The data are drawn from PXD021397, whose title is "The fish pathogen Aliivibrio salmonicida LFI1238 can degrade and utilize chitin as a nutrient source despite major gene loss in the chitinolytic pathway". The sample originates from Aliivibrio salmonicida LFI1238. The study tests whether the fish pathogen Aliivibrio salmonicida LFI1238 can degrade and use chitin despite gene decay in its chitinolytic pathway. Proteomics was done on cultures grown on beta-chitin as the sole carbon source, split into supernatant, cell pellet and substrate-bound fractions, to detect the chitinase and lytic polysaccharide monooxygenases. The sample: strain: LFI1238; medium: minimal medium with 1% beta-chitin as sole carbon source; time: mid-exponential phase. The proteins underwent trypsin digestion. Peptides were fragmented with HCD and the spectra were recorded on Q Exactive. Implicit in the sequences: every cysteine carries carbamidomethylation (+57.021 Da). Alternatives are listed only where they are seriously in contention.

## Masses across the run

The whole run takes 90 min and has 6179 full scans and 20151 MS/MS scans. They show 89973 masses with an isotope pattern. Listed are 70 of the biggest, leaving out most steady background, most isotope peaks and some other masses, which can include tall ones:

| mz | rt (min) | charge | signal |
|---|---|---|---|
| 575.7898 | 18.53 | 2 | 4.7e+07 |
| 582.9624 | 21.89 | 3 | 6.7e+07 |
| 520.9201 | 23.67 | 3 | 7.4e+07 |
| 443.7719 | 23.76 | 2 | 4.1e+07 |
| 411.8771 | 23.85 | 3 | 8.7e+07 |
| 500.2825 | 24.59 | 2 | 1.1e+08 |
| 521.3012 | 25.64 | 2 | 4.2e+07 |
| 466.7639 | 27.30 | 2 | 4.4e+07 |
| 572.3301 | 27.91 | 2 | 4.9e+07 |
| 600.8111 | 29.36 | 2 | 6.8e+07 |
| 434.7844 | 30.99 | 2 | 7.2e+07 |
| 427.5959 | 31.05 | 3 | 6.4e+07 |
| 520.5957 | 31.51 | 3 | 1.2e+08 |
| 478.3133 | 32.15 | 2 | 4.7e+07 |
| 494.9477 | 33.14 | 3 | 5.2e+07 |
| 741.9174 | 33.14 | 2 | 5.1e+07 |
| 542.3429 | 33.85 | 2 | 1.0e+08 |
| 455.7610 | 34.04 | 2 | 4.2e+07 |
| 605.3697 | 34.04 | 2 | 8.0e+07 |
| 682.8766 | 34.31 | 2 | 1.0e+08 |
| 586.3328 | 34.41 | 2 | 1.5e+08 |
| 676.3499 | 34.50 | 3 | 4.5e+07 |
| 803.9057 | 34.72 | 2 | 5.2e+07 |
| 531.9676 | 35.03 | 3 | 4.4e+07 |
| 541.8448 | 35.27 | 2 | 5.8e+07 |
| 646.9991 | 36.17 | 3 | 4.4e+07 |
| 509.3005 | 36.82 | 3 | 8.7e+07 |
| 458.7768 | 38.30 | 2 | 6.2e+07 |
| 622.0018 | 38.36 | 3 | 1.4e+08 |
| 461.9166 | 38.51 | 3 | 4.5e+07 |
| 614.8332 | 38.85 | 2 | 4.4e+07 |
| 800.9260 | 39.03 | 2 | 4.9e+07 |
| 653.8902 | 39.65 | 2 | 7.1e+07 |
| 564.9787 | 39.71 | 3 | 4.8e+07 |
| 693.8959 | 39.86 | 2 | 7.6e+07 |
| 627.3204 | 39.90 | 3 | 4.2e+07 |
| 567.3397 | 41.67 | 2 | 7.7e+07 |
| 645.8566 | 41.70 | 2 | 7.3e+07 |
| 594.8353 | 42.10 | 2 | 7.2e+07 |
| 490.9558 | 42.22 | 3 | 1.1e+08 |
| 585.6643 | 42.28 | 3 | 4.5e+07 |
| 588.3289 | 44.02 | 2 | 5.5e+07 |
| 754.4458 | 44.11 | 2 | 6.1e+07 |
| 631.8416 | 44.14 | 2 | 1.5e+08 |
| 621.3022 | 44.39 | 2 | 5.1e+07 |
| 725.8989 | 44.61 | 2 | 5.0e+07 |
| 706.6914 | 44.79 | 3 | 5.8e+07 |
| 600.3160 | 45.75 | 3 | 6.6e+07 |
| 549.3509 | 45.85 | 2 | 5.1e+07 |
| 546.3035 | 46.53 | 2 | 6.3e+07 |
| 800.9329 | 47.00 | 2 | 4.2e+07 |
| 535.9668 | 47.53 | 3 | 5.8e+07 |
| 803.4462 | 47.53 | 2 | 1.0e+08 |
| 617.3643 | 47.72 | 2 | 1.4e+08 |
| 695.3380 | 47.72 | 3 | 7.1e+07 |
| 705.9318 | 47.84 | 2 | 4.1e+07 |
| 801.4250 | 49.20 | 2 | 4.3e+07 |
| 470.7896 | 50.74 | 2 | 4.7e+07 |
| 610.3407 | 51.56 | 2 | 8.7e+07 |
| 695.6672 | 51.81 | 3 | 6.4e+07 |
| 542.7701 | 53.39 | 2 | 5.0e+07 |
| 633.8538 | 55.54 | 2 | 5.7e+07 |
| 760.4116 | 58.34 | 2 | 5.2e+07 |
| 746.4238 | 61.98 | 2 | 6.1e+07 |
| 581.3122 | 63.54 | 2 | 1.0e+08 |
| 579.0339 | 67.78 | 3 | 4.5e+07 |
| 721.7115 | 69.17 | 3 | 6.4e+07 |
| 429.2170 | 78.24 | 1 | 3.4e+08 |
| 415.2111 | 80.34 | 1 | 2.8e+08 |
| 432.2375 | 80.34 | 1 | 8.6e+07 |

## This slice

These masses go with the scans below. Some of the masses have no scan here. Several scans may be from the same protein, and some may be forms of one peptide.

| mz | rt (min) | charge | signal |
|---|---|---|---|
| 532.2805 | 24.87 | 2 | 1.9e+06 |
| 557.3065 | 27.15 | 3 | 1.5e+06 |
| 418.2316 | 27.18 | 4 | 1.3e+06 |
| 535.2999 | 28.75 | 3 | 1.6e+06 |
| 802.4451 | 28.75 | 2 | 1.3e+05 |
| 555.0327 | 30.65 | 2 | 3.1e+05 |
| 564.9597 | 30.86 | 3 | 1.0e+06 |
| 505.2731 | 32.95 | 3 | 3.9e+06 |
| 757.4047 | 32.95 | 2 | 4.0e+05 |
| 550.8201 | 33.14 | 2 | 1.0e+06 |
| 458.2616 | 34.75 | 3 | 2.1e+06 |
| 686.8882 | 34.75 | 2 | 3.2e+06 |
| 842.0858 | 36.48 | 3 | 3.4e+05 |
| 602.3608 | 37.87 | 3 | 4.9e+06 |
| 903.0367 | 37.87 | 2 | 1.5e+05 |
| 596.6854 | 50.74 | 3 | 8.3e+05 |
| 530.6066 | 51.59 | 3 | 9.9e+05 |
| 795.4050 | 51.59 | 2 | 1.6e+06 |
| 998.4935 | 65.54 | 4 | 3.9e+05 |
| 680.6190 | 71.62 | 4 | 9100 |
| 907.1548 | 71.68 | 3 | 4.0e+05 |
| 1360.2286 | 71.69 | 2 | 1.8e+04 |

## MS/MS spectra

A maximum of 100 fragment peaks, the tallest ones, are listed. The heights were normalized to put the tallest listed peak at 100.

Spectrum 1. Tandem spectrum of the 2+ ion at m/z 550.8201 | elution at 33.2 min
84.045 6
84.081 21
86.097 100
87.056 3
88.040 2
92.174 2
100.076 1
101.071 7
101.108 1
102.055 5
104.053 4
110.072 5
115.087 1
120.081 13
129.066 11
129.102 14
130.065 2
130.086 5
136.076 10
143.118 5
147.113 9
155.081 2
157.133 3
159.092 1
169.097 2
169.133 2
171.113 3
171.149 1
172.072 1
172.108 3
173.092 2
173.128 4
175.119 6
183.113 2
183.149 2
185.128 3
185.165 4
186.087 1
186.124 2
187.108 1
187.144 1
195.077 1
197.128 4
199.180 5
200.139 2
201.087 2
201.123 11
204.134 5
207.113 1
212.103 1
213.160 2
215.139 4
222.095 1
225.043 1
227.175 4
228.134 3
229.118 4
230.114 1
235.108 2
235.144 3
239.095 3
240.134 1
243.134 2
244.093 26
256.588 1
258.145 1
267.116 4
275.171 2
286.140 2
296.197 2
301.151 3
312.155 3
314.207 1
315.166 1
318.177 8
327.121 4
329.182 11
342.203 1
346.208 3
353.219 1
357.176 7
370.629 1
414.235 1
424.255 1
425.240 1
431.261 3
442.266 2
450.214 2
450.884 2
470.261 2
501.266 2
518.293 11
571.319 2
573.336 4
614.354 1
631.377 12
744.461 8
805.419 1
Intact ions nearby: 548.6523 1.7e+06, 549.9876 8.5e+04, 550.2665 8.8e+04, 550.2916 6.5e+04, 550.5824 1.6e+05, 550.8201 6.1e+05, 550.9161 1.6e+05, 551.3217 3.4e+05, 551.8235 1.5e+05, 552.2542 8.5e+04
Fragment annotation: 147.113 [y1 +K], 204.134 [y2 +G], 318.177 [y3 +N], 431.261 [y4 +L], 518.293 [y5 +S], 631.377 [y6 +I], 744.461 [y7 +L], 129.066 [b2 +AG], 244.093 [b3 +D], 357.176 [b4 +I], 470.261 [b5 +L], 129.102 [y1-H2O], 130.086 [y1-NH3], 186.124 [y2-H2O], 187.108 [y2-NH3], 301.151 [y3-NH3], 414.235 [y4-NH3], 501.266 [y5-NH3], 614.354 [y6-NH3], 101.071 [a2], 329.182 [a4], 442.266 [a5], 172.072 [NG internal], 173.128 [IS-CO internal], 183.113 [IS-H2O internal], 199.180 [IL-CO internal], 200.139 [LN-CO internal], 201.123 [IS internal], 227.175 [IL internal], 228.134 [LN internal], 229.118 [DI internal], 286.140 [GDI internal], 296.197 [LIS-H2O internal], 314.207 [LIS internal], 315.166 [SLN internal], 342.203 [DIL internal], 84.081 [imm K-NH3], 86.097 [imm L/I], 87.056 [imm N], 88.040 [imm D], 101.108 [imm K]
Candidate peptides:
#1 AGDILISLNGK [0.99]

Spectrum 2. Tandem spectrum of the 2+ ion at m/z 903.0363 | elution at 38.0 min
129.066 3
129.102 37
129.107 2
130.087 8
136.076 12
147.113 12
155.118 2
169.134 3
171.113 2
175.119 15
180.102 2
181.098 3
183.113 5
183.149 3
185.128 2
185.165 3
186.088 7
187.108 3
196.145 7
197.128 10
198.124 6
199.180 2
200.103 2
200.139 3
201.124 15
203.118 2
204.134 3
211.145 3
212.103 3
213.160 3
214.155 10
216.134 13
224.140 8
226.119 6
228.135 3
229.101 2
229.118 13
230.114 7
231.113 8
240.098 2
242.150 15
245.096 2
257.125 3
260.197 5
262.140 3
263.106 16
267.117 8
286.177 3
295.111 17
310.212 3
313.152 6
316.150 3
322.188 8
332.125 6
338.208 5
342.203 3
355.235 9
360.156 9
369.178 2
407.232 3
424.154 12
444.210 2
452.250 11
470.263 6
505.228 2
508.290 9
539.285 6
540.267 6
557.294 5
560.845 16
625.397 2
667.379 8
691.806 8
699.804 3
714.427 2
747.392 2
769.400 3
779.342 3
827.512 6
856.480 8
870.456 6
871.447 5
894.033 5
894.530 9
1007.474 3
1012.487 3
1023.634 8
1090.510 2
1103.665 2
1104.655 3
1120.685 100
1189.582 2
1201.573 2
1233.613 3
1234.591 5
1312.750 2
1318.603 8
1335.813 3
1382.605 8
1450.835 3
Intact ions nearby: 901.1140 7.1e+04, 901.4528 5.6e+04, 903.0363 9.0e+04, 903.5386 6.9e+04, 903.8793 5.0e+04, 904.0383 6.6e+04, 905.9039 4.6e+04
Fragment annotation: 175.119 [y1 +R], 714.427 [y6], 827.512 [y7 +L], 1023.634 [y9 +PV], 1120.685 [y10 +P], 560.845 [y10 2+], 1335.813 [y12 +SK], 1450.835 [y13 +D], 242.150 [b2 +QL], 355.235 [b3 +L], 470.263 [b4 +D], 557.294 [b5 +S], 1103.665 [y10-NH3], 224.140 [b2-H2O], 338.208 [b3-NH3], 452.250 [b4-H2O], 539.285 [b5-H2O], 540.267 [b5-NH3], 667.379 [b6-H2O], 214.155 [a2], 894.033 [parent-H2O 2+], 894.530 [parent-NH3 2+], 310.212 [PVL internal], 316.150 [LDS internal], 342.203 [LLD internal]
Candidate peptides:
#1 QLLDSKPPVLALNIQR [0.99]

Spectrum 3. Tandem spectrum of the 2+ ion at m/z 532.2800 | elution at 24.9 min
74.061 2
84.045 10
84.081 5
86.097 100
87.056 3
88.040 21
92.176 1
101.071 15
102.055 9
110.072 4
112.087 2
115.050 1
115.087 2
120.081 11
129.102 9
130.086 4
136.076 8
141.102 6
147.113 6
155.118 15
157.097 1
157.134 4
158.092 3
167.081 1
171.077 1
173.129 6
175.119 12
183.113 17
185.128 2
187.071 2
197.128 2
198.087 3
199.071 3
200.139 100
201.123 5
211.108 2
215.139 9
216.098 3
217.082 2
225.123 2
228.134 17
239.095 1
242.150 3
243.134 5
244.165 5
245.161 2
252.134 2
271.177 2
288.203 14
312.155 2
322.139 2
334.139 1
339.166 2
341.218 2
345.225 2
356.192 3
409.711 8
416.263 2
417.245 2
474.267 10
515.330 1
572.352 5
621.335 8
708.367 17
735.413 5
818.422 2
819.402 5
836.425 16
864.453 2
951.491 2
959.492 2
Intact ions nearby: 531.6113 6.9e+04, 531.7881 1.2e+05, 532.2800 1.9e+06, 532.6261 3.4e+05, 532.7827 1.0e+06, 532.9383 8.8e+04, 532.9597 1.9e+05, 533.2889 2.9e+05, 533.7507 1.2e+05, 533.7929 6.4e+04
Fragment annotation: 175.119 [y1 +R], 288.203 [y2 +L], 417.245 [y3 +E], 474.267 [y4 +G], 621.335 [y5 +F], 708.367 [y6 +S], 836.425 [y7 +Q], 228.134 [b2 +NI], 356.192 [b3 +Q], 158.092 [y1-NH3], 271.177 [y2-NH3], 818.422 [y7-H2O], 819.402 [y7-NH3], 409.711 [y7-H2O 2+], 211.108 [b2-NH3], 339.166 [b3-NH3], 87.056 [a1], 200.139 [a2], 187.071 [GE internal], 198.087 [QS-H2O internal], 215.139 [EL-CO internal], 216.098 [QS internal], 225.123 [EL-H2O internal], 242.150 [IQ internal], 243.134 [EL internal], 334.139 [FGE internal], 84.045 [imm E-H2O], 86.097 [imm L/I], 101.071 [imm Q], 102.055 [imm E], 112.087 [imm R-NH3], 120.081 [imm F]
Candidate peptides:
#1 NIQSFGELR [0.99]
Looks chimeric with: LSEYGVQLR, charge 2, m/z 532.79; its peaks: 201.123 [b2], 416.263 [y3], 515.330 [y4], 572.352 [y5], 735.413 [y6], 864.453 [y7], 951.491 [y8]

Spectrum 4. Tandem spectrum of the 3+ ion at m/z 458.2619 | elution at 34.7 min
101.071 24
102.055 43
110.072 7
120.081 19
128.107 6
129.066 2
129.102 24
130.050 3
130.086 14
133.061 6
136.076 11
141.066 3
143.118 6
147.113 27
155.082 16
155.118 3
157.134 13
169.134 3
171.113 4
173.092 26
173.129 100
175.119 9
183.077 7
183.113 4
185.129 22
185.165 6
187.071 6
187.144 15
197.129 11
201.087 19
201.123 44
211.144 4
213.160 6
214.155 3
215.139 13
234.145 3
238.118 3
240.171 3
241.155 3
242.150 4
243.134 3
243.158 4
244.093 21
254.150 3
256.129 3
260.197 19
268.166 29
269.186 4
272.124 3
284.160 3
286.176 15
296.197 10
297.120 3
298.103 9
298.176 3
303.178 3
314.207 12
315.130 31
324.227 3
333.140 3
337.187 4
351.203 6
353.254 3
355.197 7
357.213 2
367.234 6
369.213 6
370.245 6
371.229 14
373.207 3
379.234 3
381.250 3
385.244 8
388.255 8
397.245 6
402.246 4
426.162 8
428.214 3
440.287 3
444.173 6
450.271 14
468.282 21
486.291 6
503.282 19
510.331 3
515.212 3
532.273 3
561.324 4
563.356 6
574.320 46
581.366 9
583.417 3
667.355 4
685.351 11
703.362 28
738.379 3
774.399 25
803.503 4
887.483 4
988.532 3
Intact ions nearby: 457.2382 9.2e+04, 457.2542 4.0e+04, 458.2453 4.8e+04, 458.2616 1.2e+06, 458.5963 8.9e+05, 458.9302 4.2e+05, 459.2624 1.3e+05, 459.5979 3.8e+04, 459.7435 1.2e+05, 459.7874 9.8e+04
Fragment annotation: 147.113 [y1 +K], 260.197 [y2 +I], 388.255 [y3 +Q], 503.282 [y4 +D], 574.320 [y5 +A], 703.362 [y6 +E], 774.399 [y7 +A], 887.483 [y8 +L], 988.532 [y9 +T], 201.123 [b2 +TV], 314.207 [b3 +I], 385.244 [b4 +A], 486.291 [b5 +T], 129.102 [y1-H2O], 130.086 [y1-NH3], 370.245 [y3-H2O], 371.229 [y3-NH3], 685.351 [y6-H2O], 183.113 [b2-H2O], 296.197 [b3-H2O], 367.234 [b4-H2O], 468.282 [b5-H2O], 581.366 [b6-H2O], 173.129 [a2], 155.082 [AT-H2O internal], 157.134 [IA-CO internal], 173.092 [AT internal], 183.077 [AE-H2O internal], 185.129 [IA internal], 185.165 [VI-CO internal], 187.071 [AD internal], 187.144 [TL-CO internal], 197.129 [TL-H2O internal], 201.087 [AE internal], 213.160 [VI internal], 214.155 [QI-CO internal], 215.139 [TL internal], 242.150 [QI internal], 244.093 [DQ internal], 268.166 [IAT-H2O internal], 272.124 [AEA internal], 286.176 [IAT internal], 315.130 [ADQ internal], 357.213 [ATLA internal], 428.214 [ADQI internal], 444.173 [EADQ internal], 101.071 [imm Q], 102.055 [imm E]
Candidate peptides:
#1 TVIATLAEADQIK [0.99]

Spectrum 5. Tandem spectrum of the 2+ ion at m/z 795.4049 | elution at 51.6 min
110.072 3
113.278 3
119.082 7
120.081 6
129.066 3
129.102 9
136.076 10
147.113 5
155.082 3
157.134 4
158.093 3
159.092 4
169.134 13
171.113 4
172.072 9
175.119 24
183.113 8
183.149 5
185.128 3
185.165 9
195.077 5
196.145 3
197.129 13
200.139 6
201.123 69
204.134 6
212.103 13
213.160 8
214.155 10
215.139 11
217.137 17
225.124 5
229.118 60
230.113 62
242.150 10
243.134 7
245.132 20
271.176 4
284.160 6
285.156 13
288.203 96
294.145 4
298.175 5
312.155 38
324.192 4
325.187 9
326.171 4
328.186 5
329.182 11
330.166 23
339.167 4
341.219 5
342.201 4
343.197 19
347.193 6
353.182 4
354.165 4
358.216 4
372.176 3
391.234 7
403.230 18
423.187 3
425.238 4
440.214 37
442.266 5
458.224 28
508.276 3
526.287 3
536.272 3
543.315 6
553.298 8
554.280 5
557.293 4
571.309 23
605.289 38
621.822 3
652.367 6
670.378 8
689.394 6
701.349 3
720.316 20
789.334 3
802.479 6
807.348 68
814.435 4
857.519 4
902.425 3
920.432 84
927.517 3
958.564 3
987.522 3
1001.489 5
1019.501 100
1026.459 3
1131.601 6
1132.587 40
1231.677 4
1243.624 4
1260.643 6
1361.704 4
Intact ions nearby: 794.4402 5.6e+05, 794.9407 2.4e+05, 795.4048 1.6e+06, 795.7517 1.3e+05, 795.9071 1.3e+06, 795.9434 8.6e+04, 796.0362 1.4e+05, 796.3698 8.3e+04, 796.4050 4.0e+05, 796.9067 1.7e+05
Fragment annotation: 175.119 [y1 +R], 288.203 [y2 +L], 403.230 [y3 +D], 605.289 [y5 +SD], 720.316 [y6 +D], 807.348 [y7 +S], 920.432 [y8 +L], 1019.501 [y9 +V], 1132.587 [y10 +I], 1260.643 [y11 +Q], 229.118 [b2 +DL], 330.166 [b3 +T], 458.224 [b4 +Q], 571.309 [b5 +I], 670.378 [b6 +V], 158.093 [y1-NH3], 271.176 [y2-NH3], 789.334 [y7-H2O], 902.425 [y8-H2O], 1001.489 [y9-H2O], 1243.624 [y11-NH3], 621.822 [y11-H2O 2+], 312.155 [b3-H2O], 440.214 [b4-H2O], 553.298 [b5-H2O], 554.280 [b5-NH3], 652.367 [b6-H2O], 201.123 [a2], 543.315 [a5], 185.165 [IV-CO internal], 197.129 [LT-H2O internal], 212.103 [TQ-H2O internal], 213.160 [IV internal], 214.155 [QI-CO internal], 215.139 [LT internal], 230.113 [TQ internal], 242.150 [QI internal], 325.187 [LTQ-H2O internal], 341.219 [QIV internal], 343.197 [LTQ internal], 442.266 [TQIV internal]
Candidate peptides:
#1 DLTQIVLSDSDDLR [0.99]

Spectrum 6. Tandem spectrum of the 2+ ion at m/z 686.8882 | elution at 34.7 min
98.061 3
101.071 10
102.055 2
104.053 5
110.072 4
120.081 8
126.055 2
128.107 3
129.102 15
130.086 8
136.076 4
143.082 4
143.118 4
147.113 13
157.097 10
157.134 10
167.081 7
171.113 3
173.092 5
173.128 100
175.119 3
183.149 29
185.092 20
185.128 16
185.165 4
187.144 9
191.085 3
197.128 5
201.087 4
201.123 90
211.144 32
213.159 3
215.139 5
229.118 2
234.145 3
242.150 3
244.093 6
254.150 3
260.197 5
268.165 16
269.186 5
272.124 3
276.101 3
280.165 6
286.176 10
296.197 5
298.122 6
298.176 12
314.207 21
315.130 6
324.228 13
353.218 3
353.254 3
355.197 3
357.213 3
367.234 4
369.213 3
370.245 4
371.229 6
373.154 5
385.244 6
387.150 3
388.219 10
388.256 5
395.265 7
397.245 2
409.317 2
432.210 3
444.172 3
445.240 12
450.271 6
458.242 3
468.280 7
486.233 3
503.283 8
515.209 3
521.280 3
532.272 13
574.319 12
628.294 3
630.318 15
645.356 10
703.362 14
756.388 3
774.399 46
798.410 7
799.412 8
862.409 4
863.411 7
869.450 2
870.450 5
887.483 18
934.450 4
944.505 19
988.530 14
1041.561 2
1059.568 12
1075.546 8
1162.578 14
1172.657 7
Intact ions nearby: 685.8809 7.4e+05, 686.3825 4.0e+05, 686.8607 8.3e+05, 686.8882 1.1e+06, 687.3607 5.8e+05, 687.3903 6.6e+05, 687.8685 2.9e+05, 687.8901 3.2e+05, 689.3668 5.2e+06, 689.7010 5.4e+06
Same neutral mass as scan 4, at another charge and at about the same time. Shared peaks include scan 4's y2, y3, y4, y5, y6, y7, y8 and y9.
Fragment annotation: 147.113 [y1 +K], 260.197 [y2 +I], 388.256 [y3 +Q], 503.283 [y4 +D], 574.319 [y5 +A], 703.362 [y6 +E], 774.399 [y7 +A], 887.483 [y8 +L], 988.530 [y9 +T], 1059.568 [y10 +A], 1172.657 [y11 +I], 201.123 [b2 +TV], 314.207 [b3 +I], 385.244 [b4 +A], 129.102 [y1-H2O], 130.086 [y1-NH3], 370.245 [y3-H2O], 371.229 [y3-NH3], 756.388 [y7-H2O], 870.450 [y8-NH3], 1041.561 [y10-H2O], 521.280 [y10-H2O 2+], 296.197 [b3-H2O], 367.234 [b4-H2O], 468.280 [b5-H2O], 173.128 [a2], 157.134 [IA-CO internal], 173.092 [AT internal], 185.128 [IA internal], 185.165 [VI-CO internal], 187.144 [TL-CO internal], 197.128 [TL-H2O internal], 201.087 [AE internal], 213.159 [VI internal], 215.139 [TL internal], 242.150 [QI internal], 244.093 [DQ internal], 268.165 [IAT-H2O internal], 272.124 [AEA internal], 286.176 [IAT internal], 315.130 [ADQ internal], 357.213 [ATLA internal], 387.150 [AEAD internal], 444.172 [EADQ internal], 101.071 [imm Q], 102.055 [imm E]
Candidate peptides:
#1 TVIATLAEADQIK [0.99]

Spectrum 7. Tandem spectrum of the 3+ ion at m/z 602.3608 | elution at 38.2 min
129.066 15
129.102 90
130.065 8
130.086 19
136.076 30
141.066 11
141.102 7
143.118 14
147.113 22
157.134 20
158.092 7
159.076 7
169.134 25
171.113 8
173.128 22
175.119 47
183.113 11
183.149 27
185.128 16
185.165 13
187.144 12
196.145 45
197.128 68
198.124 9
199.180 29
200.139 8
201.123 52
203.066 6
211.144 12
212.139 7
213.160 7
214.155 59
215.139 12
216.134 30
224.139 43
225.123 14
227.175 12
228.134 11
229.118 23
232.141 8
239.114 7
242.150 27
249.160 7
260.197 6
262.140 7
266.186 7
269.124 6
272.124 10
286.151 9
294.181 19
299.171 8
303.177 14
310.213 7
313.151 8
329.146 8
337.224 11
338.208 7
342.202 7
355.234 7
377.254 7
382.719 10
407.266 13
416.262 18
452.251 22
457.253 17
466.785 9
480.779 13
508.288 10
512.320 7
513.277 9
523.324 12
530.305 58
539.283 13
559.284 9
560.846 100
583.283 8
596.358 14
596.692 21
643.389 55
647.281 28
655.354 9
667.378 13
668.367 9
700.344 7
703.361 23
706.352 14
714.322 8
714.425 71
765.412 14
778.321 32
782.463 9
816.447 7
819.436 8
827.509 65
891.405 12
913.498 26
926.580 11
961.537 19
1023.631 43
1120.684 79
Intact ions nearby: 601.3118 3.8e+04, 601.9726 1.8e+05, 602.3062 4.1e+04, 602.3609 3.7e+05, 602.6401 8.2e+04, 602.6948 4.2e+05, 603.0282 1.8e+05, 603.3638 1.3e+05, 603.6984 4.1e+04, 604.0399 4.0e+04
Same neutral mass as scan 2, at another charge and at about the same time. Shared peaks include scan 2's b2, b3, y1, y6, y7, y9, y10 and y10 2+.
Fragment annotation: 175.119 [y1 +R], 303.177 [y2 +Q], 416.262 [y3 +I], 530.305 [y4 +N], 643.389 [y5 +L], 714.425 [y6 +A], 827.509 [y7 +L], 926.580 [y8 +V], 1023.631 [y9 +P], 512.320 [y9 2+], 1120.684 [y10 +P], 560.846 [y10 2+], 782.463 [y14 2+], 242.150 [b2 +QL], 355.234 [b3 +L], 158.092 [y1-NH3], 286.151 [y2-NH3], 513.277 [y4-NH3], 224.139 [b2-H2O], 225.123 [b2-NH3], 337.224 [b3-H2O], 338.208 [b3-NH3], 452.251 [b4-H2O], 539.283 [b5-H2O], 667.378 [b6-H2O], 668.367 [b6-NH3], 765.412 [b7-NH3], 382.719 [b7-H2O 2+], 961.537 [b9-NH3], 480.779 [b9-H2O 2+], 214.155 [a2], 596.358 [parent-H2O 3+], 157.134 [LA-CO internal], 169.134 [PV-CO internal], 185.128 [LA internal], 185.165 [VL-CO internal], 197.128 [PV internal], 198.124 [SK-H2O internal], 199.180 [LL-CO internal], 200.139 [LN-CO internal], 201.123 [LD-CO internal], 203.066 [DS internal], 213.160 [VL internal], 216.134 [SK internal], 227.175 [LL internal], 228.134 [LN internal], 229.118 [LD internal], 294.181 [PPV internal], 299.171 [ALN internal], 310.213 [PVL internal], 342.202 [LLD internal], 407.266 [PPVL internal], 596.692 [parent-H2O 3+ M+1]
Candidate peptides:
#1 QLLDSKPPVLALNIQR [0.99]
Looks chimeric with: GDVLLFGPETR, charge 2, m/z 602.32; its peaks: 272.124 [b3], 559.284 [y5], 706.352 [y6], 819.436 [y7]

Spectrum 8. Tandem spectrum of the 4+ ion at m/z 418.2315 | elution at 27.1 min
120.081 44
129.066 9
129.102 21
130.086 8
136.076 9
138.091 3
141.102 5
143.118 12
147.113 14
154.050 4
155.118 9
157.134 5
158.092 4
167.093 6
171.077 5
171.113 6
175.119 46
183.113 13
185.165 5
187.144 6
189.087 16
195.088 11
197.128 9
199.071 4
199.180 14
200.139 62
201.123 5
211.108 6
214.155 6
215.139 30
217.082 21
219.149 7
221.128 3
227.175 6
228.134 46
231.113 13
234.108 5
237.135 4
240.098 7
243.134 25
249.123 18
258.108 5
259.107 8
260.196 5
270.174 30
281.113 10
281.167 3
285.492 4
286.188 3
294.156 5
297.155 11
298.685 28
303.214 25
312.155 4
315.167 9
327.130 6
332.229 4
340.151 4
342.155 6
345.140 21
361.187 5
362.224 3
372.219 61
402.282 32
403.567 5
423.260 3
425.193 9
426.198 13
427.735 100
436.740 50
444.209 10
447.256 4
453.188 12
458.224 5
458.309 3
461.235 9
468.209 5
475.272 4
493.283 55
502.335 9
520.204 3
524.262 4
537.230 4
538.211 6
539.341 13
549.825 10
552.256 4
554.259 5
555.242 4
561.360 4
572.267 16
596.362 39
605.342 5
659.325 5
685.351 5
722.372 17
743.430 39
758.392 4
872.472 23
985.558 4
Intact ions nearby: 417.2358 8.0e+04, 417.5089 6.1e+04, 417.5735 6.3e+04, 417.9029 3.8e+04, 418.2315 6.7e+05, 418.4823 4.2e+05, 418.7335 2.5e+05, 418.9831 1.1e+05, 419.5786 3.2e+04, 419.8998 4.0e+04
Fragment annotation: 175.119 [y1 +R], 303.214 [y2 +K], 402.282 [y3 +V], 539.341 [y4 +H], 270.174 [y4 2+], 596.362 [y5 +G], 298.685 [y5 2+], 743.430 [y6 +F], 372.219 [y6 2+], 872.472 [y7 +E], 436.740 [y7 2+], 985.558 [y8 +I], 493.283 [y8 2+], 549.825 [y9 2+ +I], 228.134 [b2 +NL], 315.167 [b3 +S], 444.209 [b4 +E], 572.267 [b5 +Q], 685.351 [b6 +I], 158.092 [y1-NH3], 286.188 [y2-NH3], 427.735 [y7-H2O 2+], 605.342 [y10-NH3 2+], 211.108 [b2-NH3], 297.155 [b3-H2O], 426.198 [b4-H2O], 554.259 [b5-H2O], 555.242 [b5-NH3], 200.139 [a2], 167.093 [GH-CO internal], 183.113 [LS-H2O internal], 189.087 [SE-CO internal], 195.088 [GH internal], 199.071 [SE-H2O internal], 199.180 [II-CO internal], 201.123 [LS internal], 215.139 [IE-CO internal], 217.082 [SE internal], 227.175 [II internal], 237.135 [HV internal], 240.098 [EQ-H2O internal], 243.134 [IE internal], 258.108 [EQ internal], 294.156 [GHV internal], 327.130 [SEQ-H2O internal], 342.155 [FGH internal], 345.140 [SEQ internal], 458.224 [LSEQ internal], 120.081 [imm F]
Candidate peptides:
#1 NLSEQIIEFGHVKR [0.99]

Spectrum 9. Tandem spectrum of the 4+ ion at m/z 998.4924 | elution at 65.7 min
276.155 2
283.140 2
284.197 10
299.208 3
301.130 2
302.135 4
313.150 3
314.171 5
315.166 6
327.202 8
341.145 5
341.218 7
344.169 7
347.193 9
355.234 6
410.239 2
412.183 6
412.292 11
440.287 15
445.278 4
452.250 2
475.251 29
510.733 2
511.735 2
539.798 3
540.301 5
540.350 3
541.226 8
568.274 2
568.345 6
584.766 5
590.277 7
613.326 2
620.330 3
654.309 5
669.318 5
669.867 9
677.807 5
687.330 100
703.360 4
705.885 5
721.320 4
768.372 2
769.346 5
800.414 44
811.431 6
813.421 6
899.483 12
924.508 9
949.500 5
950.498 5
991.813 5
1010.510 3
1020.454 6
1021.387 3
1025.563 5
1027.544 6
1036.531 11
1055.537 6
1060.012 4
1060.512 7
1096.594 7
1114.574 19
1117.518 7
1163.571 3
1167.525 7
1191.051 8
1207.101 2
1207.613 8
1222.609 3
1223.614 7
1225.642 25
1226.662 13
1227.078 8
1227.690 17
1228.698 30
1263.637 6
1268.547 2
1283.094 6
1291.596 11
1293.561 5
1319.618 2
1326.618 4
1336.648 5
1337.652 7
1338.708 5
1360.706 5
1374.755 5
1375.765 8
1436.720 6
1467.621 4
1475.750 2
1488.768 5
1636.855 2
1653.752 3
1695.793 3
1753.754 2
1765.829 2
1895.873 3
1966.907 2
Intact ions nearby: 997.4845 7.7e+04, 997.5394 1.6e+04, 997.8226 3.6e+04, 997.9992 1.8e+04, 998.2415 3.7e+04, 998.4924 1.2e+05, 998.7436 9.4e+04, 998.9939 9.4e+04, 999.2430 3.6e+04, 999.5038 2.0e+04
Fragment annotation: 276.155 [y2 +EK], 347.193 [y3 +A], 475.251 [y5 +GA], 590.277 [y6 +D], 687.330 [y7 +P], 344.169 [y7 2+], 800.414 [y8 +L], 899.483 [y9 +V], 1027.544 [y10 +Q], 1114.574 [y11 +S], 1360.706 [y13 +FV], 1488.768 [y15 +GA], 813.421 [y16 2+ +H], 1060.012 [y20 2+], 1117.518 [y21 2+ +D], 1191.051 [y22 2+ +F], 1326.618 [y25 2+ +AEA], 1060.512 [y30 3+], 284.197 [b3 +GIL], 341.218 [b4 +G], 440.287 [b5 +V], 568.345 [b6 +Q], 811.431 [b9 +GGE], 924.508 [b10 +L], 1025.563 [b11 +T], 1096.594 [b12 +A], 1225.642 [b13 +E], 669.318 [y7-H2O], 1010.510 [y10-NH3], 412.292 [a5], 540.350 [a6], 302.135 [TAE internal], 314.171 [AEL internal], 315.166 [VSQ internal], 341.145 [PDGA internal], 412.183 [PDGAA internal], 541.226 [PDGAAE internal]
Candidate peptides:
#1 GILGVQGGELTAELAEAFDYDTNHGAFVSQVLPDGAAEK via the M+1 peak [0.99]

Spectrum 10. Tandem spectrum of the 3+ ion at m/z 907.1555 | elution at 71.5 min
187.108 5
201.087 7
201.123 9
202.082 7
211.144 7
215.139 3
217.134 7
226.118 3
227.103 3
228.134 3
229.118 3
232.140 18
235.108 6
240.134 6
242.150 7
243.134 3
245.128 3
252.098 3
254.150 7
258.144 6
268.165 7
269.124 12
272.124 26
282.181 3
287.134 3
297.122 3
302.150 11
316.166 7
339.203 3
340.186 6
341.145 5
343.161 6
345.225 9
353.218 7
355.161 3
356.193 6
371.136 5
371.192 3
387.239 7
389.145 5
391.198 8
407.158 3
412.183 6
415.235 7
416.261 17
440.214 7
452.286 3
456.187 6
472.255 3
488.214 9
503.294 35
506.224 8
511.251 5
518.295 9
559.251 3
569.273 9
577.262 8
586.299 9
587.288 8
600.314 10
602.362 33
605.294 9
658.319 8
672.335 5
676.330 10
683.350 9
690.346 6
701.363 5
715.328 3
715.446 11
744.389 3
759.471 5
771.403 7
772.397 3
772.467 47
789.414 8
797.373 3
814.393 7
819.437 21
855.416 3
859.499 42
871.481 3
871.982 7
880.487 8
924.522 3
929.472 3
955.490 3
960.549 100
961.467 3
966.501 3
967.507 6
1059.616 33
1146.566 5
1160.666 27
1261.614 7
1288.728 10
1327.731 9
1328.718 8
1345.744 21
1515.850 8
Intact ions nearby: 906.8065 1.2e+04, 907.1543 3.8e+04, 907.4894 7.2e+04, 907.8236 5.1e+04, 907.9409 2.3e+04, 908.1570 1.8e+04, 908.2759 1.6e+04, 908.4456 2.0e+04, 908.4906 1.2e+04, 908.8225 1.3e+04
Fragment annotation: 232.140 [y2 +GR], 345.225 [y3 +L], 416.261 [y4 +A], 503.294 [y5 +S], 602.362 [y6 +V], 715.446 [y7 +I], 772.467 [y8 +G], 859.499 [y9 +S], 960.549 [y10 +T], 1059.616 [y11 +V], 1160.666 [y12 +T], 1288.728 [y13 +Q], 1345.744 [y14 +G], 1515.850 [y16 +GL], 880.487 [y18 2+ +PF], 272.124 [b3 +VGD], 506.224 [b5 +FS], 605.294 [b6 +V], 676.330 [b7 +A], 789.414 [b8 +I], 1261.614 [b13], 1327.731 [y14-H2O], 1328.718 [y14-NH3], 871.481 [y18-H2O 2+], 871.982 [y18-NH3 2+], 488.214 [b5-H2O], 587.288 [b6-H2O], 658.319 [b7-H2O], 771.403 [b8-H2O], 187.108 [SV internal], 201.123 [TV internal], 217.134 [PF-CO internal], 228.134 [GLG internal], 235.108 [FS internal], 240.134 [SVA-H2O internal], 242.150 [AIG internal], 245.128 [PF internal], 258.144 [SVA internal], 269.124 [GNP internal], 287.134 [GQT internal], 302.150 [PFG internal], 356.193 [AIGN internal], 407.158 [GDFS internal], 415.235 [PFGL internal], 472.255 [PFGLG internal], 600.314 [PFGLGQ internal]
Candidate peptides:
#1 VGDFSVAIGNPFGLGQTVTSGIVSALGR [0.99]

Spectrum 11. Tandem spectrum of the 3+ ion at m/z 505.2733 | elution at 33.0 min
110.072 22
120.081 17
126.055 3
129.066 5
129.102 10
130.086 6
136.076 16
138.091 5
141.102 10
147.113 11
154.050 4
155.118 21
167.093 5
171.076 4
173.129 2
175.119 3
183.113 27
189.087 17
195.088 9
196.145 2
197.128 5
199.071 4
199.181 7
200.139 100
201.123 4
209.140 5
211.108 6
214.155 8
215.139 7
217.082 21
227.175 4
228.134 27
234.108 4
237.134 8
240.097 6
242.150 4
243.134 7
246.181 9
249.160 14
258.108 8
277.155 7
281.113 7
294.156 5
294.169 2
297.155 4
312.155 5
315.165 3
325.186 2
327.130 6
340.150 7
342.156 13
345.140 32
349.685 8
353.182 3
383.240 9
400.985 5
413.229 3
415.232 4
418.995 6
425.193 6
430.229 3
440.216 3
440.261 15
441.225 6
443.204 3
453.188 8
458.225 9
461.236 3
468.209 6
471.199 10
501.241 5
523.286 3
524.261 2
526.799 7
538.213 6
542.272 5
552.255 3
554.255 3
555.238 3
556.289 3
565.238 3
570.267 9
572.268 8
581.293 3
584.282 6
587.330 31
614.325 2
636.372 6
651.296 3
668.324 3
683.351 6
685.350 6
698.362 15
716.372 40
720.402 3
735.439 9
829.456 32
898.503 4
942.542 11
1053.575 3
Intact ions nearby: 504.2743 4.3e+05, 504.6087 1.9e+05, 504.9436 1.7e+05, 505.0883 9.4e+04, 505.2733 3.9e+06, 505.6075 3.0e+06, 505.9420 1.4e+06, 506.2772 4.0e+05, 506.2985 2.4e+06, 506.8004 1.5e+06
Against scan 8, this peptide measures about 156.10 Da lighter. Shared peaks include that scan's b2, b3, b5 and b6. Shifted by that mass: that scan's y2 to 147.113 (y1 here), y3 to 246.181 (y2 here), y4 to 383.240 (y3 here), y5 to 440.261 (y4 here), y6 to 587.330 (y5 here).
Fragment annotation: 147.113 [y1 +K], 246.181 [y2 +V], 383.240 [y3 +H], 440.261 [y4 +G], 587.330 [y5 +F], 294.169 [y5 2+], 716.372 [y6 +E], 829.456 [y7 +I], 415.232 [y7 2+], 942.542 [y8 +I], 228.134 [b2 +NL], 315.165 [b3 +S], 572.268 [b5 +EQ], 685.350 [b6 +I], 129.102 [y1-H2O], 130.086 [y1-NH3], 698.362 [y6-H2O], 349.685 [y6-H2O 2+], 1053.575 [y9-NH3], 526.799 [y9-H2O 2+], 211.108 [b2-NH3], 297.155 [b3-H2O], 554.255 [b5-H2O], 555.238 [b5-NH3], 668.324 [b6-NH3], 200.139 [a2], 167.093 [GH-CO internal], 173.129 [LS-CO internal], 183.113 [LS-H2O internal], 189.087 [SE-CO internal], 195.088 [GH internal], 199.071 [SE-H2O internal], 199.181 [II-CO internal], 201.123 [LS internal], 209.140 [HV-CO internal], 214.155 [QI-CO internal], 215.139 [IE-CO internal], 217.082 [SE internal], 227.175 [II internal], 237.134 [HV internal], 240.097 [EQ-H2O internal], 242.150 [QI internal], 243.134 [IE internal], 258.108 [EQ internal], 294.156 [GHV internal], 327.130 [SEQ-H2O internal], 342.156 [FGH internal], 345.140 [SEQ internal], 441.225 [FGHV internal], 458.225 [LSEQ internal], 471.199 [EFGH internal], 110.072 [imm H], 120.081 [imm F]
Candidate peptides:
#1 NLSEQIIEFGHVK [0.99]

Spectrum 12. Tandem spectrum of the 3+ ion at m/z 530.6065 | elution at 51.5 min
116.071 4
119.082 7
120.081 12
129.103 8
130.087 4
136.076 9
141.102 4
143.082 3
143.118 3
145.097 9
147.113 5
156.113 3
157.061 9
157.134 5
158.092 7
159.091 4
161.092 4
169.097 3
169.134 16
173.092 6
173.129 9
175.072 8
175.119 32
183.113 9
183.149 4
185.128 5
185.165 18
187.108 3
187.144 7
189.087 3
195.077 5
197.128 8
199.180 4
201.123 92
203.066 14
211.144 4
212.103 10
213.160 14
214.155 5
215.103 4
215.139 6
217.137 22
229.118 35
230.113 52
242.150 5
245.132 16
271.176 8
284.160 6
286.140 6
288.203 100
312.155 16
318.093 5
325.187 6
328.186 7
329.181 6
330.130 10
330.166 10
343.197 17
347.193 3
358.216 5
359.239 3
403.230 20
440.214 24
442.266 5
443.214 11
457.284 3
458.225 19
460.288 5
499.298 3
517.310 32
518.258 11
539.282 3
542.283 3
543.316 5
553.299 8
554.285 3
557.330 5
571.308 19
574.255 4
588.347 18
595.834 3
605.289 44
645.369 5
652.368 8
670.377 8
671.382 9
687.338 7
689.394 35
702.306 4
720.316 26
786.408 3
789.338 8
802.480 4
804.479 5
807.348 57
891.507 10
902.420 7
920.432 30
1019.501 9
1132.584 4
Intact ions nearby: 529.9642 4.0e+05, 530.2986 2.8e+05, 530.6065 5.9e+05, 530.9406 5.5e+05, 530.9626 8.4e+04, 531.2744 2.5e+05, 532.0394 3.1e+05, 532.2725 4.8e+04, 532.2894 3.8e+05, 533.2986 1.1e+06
Same neutral mass as scan 5, in a different charge state and at about the same time. The peaks in common include scan 5's y2, y3, y5, y6, y7, y8, y9 and y10.
Fragment annotation: 175.119 [y1 +R], 288.203 [y2 +L], 403.230 [y3 +D], 518.258 [y4 +D], 605.289 [y5 +S], 720.316 [y6 +D], 807.348 [y7 +S], 920.432 [y8 +L], 1019.501 [y9 +V], 1132.584 [y10 +I], 229.118 [b2 +DL], 330.166 [b3 +T], 458.225 [b4 +Q], 571.308 [b5 +I], 670.377 [b6 +V], 158.092 [y1-NH3], 271.176 [y2-NH3], 702.306 [y6-H2O], 789.338 [y7-H2O], 902.420 [y8-H2O], 312.155 [b3-H2O], 440.214 [b4-H2O], 553.299 [b5-H2O], 554.285 [b5-NH3], 652.368 [b6-H2O], 201.123 [a2], 543.316 [a5], 175.072 [SD-CO internal], 185.165 [IV-CO internal], 187.144 [LT-CO internal], 197.128 [LT-H2O internal], 203.066 [SD internal], 212.103 [TQ-H2O internal], 213.160 [IV internal], 214.155 [QI-CO internal], 215.139 [LT internal], 230.113 [TQ internal], 242.150 [QI internal], 318.093 [DSD internal], 325.187 [LTQ-H2O internal], 343.197 [LTQ internal], 442.266 [TQIV internal]
Candidate peptides:
#1 DLTQIVLSDSDDLR [0.99]
Looks chimeric with: IMLVDDVITAGTAIR, charge 3, m/z 529.96; its peaks: 245.132 [b2], 358.216 [b3], 359.239 [y3], 457.284 [b4], 460.288 [y4], 517.310 [y5], 588.347 [y6], 687.338 [b6], 689.394 [y7], 786.408 [b7], 802.480 [y8]

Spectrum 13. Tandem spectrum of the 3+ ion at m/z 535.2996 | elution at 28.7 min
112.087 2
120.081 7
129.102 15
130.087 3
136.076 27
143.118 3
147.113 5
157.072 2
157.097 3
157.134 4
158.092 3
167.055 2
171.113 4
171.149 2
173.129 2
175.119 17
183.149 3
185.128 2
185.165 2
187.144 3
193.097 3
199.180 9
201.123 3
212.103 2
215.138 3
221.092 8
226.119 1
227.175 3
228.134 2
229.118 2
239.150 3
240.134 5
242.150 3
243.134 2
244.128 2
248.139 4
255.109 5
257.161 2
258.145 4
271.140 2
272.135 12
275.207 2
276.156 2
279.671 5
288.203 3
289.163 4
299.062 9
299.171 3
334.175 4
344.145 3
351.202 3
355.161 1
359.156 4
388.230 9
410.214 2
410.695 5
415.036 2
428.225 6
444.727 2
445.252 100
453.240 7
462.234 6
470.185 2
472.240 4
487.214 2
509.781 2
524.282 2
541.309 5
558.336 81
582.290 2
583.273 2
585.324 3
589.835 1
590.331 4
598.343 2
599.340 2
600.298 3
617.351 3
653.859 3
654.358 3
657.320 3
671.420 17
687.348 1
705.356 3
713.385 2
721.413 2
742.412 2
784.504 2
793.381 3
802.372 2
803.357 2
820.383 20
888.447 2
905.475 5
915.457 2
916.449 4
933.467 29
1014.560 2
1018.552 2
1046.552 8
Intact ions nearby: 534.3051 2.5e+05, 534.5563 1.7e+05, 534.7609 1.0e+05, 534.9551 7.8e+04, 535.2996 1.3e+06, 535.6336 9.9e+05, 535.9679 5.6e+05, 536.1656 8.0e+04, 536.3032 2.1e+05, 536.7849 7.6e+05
Fragment annotation: 175.119 [y1 +R], 289.163 [y2 +N], 388.230 [y3 +V], 445.252 [y4 +G], 558.336 [y5 +I], 279.671 [y5 2+], 671.420 [y6 +I], 784.504 [y7 +I], 1014.560 [y9 +DD], 221.092 [b2 +YG], 334.175 [b3 +L], 462.234 [b4 +Q], 590.331 [b5 +K], 705.356 [b6 +D], 820.383 [b7 +D], 410.695 [b7 2+], 933.467 [b8 +I], 1046.552 [b9 +I], 158.092 [y1-NH3], 272.135 [y2-NH3], 428.225 [y4-NH3], 541.309 [y5-NH3], 687.348 [b6-H2O], 802.372 [b7-H2O], 803.357 [b7-NH3], 915.457 [b8-H2O], 916.449 [b8-NH3], 193.097 [a2], 905.475 [a8], 1018.552 [a9], 129.102 [GV-CO internal], 143.118 [GL-CO internal], 157.097 [GV internal], 171.113 [GL internal], 199.180 [II-CO internal], 201.123 [DI-CO internal], 227.175 [II internal], 229.118 [DI internal], 242.150 [LQ internal], 244.128 [KD internal], 257.161 [QK internal], 271.140 [GVN internal], 299.171 [GLQ internal], 344.145 [DDI internal], 359.156 [KDD internal], 472.240 [KDDI internal], 487.214 [QKDD internal], 112.087 [imm R-NH3], 136.076 [imm Y]
Candidate peptides:
#1 YGLQKDDIIIGVNR [0.99]

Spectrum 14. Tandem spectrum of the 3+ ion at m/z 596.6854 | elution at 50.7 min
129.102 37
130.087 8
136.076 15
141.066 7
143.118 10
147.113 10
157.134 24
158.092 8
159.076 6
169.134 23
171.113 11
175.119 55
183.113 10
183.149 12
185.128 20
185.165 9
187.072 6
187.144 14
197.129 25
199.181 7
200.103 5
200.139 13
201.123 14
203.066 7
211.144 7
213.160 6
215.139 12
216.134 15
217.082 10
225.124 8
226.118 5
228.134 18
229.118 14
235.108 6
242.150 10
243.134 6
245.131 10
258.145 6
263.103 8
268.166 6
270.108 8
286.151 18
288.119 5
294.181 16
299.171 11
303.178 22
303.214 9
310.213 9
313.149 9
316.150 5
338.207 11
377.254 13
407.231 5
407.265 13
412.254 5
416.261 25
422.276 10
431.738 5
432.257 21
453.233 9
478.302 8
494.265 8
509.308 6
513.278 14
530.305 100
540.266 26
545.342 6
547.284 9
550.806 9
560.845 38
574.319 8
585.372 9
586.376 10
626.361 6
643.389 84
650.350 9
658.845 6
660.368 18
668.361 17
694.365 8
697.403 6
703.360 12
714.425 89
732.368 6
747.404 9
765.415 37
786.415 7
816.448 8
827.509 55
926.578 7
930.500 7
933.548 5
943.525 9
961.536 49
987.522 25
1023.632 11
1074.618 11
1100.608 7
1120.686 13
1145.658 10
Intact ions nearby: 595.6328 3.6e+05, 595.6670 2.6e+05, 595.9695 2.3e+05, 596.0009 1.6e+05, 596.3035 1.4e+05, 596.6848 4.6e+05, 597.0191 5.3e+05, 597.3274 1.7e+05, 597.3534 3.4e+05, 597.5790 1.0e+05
Compared with scan 2, the neutral mass is about 17.02 Da lighter. Shared peaks include scan 2's y1, y6, y7, y9, y10 and y10 2+. Shifted by that mass: scan 2's b2 to 225.124, b3 to 338.207, b4 to 453.233, b5 to 540.266.
Fragment annotation: 175.119 [y1 +R], 303.178 [y2 +Q], 416.261 [y3 +I], 530.305 [y4 +N], 643.389 [y5 +L], 714.425 [y6 +A], 827.509 [y7 +L], 926.578 [y8 +V], 1023.632 [y9 +P], 1120.686 [y10 +P], 560.845 [y10 2+], 225.124 [b2 +[-17.0265]-QL], 338.207 [b3 +L], 453.233 [b4 +D], 540.266 [b5 +S], 668.361 [b6 +K], 765.415 [b7 +P], 431.738 [b8 2+ +P], 961.536 [b9 +V], 1074.618 [b10 +L], 1145.658 [b11 +A], 158.092 [y1-NH3], 286.151 [y2-NH3], 513.278 [y4-NH3], 626.361 [y5-NH3], 697.403 [y6-NH3], 650.350 [b6-H2O], 747.404 [b7-H2O], 943.525 [b9-H2O], 197.129 [a2], 310.213 [a3], 157.134 [LA-CO internal], 185.128 [LA internal], 185.165 [VL-CO internal], 200.139 [LN-CO internal], 201.123 [LD-CO internal], 203.066 [DS internal], 213.160 [VL internal], 216.134 [SK internal], 228.134 [LN internal], 229.118 [LD internal], 242.150 [IQ internal], 294.181 [PPV internal], 299.171 [ALN internal], 316.150 [LDS internal], 407.265 [PPVL internal], 412.254 [LALN internal], 422.276 [KPPV internal], 478.302 [PPVLA internal]
Candidate peptides:
#1 [-17.0265]-QLLDSKPPVLALNIQR [0.99]

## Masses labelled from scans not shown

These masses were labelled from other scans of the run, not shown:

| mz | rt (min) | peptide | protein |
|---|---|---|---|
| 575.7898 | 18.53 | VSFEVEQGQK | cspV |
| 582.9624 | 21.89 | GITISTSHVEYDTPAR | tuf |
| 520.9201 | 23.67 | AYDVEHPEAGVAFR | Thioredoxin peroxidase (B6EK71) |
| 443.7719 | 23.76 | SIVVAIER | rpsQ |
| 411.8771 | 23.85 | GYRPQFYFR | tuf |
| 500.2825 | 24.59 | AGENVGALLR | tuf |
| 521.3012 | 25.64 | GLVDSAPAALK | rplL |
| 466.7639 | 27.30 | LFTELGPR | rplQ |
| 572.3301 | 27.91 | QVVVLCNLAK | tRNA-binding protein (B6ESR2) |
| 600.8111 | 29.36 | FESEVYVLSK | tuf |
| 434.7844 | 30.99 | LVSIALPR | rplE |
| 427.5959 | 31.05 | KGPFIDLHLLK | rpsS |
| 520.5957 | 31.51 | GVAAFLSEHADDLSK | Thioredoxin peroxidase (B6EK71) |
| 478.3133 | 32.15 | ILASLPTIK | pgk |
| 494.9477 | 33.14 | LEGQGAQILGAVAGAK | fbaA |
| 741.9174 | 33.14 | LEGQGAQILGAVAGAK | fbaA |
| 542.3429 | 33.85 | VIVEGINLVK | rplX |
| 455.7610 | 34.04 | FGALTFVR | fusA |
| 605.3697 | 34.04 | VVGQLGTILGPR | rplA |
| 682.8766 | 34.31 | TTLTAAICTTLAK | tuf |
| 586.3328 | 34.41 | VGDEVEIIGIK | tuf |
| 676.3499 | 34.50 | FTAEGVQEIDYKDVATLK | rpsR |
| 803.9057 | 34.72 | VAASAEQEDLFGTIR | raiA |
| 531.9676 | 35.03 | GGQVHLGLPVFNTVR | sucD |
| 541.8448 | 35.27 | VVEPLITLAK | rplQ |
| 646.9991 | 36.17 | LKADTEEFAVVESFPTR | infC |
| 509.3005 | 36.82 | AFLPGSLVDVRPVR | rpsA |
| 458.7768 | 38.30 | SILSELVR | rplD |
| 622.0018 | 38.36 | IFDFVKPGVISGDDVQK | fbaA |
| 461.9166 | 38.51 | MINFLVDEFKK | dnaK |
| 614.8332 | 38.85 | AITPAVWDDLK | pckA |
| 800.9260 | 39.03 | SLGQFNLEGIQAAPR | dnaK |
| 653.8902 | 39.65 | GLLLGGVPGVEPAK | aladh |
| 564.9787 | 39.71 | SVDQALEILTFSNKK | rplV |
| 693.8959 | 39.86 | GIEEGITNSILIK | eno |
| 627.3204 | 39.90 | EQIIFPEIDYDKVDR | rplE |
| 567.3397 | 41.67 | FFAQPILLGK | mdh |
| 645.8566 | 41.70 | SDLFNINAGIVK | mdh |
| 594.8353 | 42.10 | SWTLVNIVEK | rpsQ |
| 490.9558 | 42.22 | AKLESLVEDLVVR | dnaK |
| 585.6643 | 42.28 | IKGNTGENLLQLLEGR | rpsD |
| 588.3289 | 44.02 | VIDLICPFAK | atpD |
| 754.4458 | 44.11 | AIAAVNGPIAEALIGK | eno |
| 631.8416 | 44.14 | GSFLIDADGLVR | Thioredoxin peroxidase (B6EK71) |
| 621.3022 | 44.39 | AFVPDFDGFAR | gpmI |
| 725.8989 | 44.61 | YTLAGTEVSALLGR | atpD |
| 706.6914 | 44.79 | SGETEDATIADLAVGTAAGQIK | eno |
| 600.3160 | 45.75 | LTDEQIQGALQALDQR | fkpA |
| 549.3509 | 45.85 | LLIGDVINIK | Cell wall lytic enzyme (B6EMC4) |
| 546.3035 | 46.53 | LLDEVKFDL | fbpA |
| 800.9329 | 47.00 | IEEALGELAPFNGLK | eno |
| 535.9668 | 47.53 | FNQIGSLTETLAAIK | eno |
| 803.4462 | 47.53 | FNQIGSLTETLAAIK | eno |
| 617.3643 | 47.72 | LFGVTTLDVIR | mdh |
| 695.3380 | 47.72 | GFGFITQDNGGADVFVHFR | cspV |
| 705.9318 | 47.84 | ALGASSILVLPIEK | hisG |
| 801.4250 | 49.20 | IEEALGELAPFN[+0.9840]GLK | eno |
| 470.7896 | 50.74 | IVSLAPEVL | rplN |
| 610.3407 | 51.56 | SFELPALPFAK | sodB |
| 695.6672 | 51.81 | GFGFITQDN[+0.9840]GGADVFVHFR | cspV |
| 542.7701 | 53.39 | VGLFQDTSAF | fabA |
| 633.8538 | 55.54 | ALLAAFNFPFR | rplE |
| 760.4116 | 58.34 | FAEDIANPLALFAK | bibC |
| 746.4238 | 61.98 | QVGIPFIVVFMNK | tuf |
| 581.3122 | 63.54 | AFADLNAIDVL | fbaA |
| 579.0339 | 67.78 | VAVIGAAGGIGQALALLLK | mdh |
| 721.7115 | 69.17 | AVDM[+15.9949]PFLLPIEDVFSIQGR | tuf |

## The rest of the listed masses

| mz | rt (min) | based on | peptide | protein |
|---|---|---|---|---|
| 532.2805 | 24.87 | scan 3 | NIQSFGELR | peptidase Do (B6ELY8) |
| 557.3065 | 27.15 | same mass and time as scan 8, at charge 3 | NLSEQIIEFGHVKR | peptidase Do (B6ELY8) |
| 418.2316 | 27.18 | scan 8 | NLSEQIIEFGHVKR | peptidase Do (B6ELY8) |
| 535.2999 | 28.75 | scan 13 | YGLQKDDIIIGVNR | peptidase Do (B6ELY8) |
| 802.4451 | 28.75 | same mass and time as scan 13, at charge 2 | YGLQKDDIIIGVNR | peptidase Do (B6ELY8) |
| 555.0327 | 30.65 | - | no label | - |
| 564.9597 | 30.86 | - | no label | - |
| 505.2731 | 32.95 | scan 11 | NLSEQIIEFGHVK | peptidase Do (B6ELY8) |
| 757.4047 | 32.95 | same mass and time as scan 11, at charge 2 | NLSEQIIEFGHVK | peptidase Do (B6ELY8) |
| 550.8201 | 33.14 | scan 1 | AGDILISLNGK | peptidase Do (B6ELY8) |
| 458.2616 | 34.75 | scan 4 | TVIATLAEADQIK | peptidase Do (B6ELY8) |
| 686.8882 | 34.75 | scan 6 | TVIATLAEADQIK | peptidase Do (B6ELY8) |
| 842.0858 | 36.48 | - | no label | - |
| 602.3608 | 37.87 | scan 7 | QLLDSKPPVLALNIQR | peptidase Do (B6ELY8) |
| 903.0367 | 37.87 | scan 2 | QLLDSKPPVLALNIQR | peptidase Do (B6ELY8) |
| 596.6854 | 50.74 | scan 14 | [-17.0265]-QLLDSKPPVLALNIQR | peptidase Do (B6ELY8) |
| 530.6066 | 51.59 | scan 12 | DLTQIVLSDSDDLR | peptidase Do (B6ELY8) |
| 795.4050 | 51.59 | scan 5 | DLTQIVLSDSDDLR | peptidase Do (B6ELY8) |
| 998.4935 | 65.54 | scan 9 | GILGVQGGELTAELAEAFDYDTNHGAFVSQVLPDGAAEK via the M+1 peak | peptidase Do (B6ELY8) |
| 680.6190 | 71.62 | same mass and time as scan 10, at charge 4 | VGDFSVAIGNPFGLGQTVTSGIVSALGR | peptidase Do (B6ELY8) |
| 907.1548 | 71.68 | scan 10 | VGDFSVAIGNPFGLGQTVTSGIVSALGR | peptidase Do (B6ELY8) |
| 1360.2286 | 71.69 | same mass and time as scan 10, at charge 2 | VGDFSVAIGNPFGLGQTVTSGIVSALGR | peptidase Do (B6ELY8) |
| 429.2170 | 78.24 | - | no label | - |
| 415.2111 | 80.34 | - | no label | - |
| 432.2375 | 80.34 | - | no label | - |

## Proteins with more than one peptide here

- Scans 1, 2, 3, 4, 5, 6, 7, 8, 9, 10, 11, 12, 13 and 14: 10 peptides of peptidase Do (VSAL_I2667, B6ELY8). These scans cover residues 150-191, 253-305, 310-329, 353-365, 406-419 and 430-445 of its 455 residues.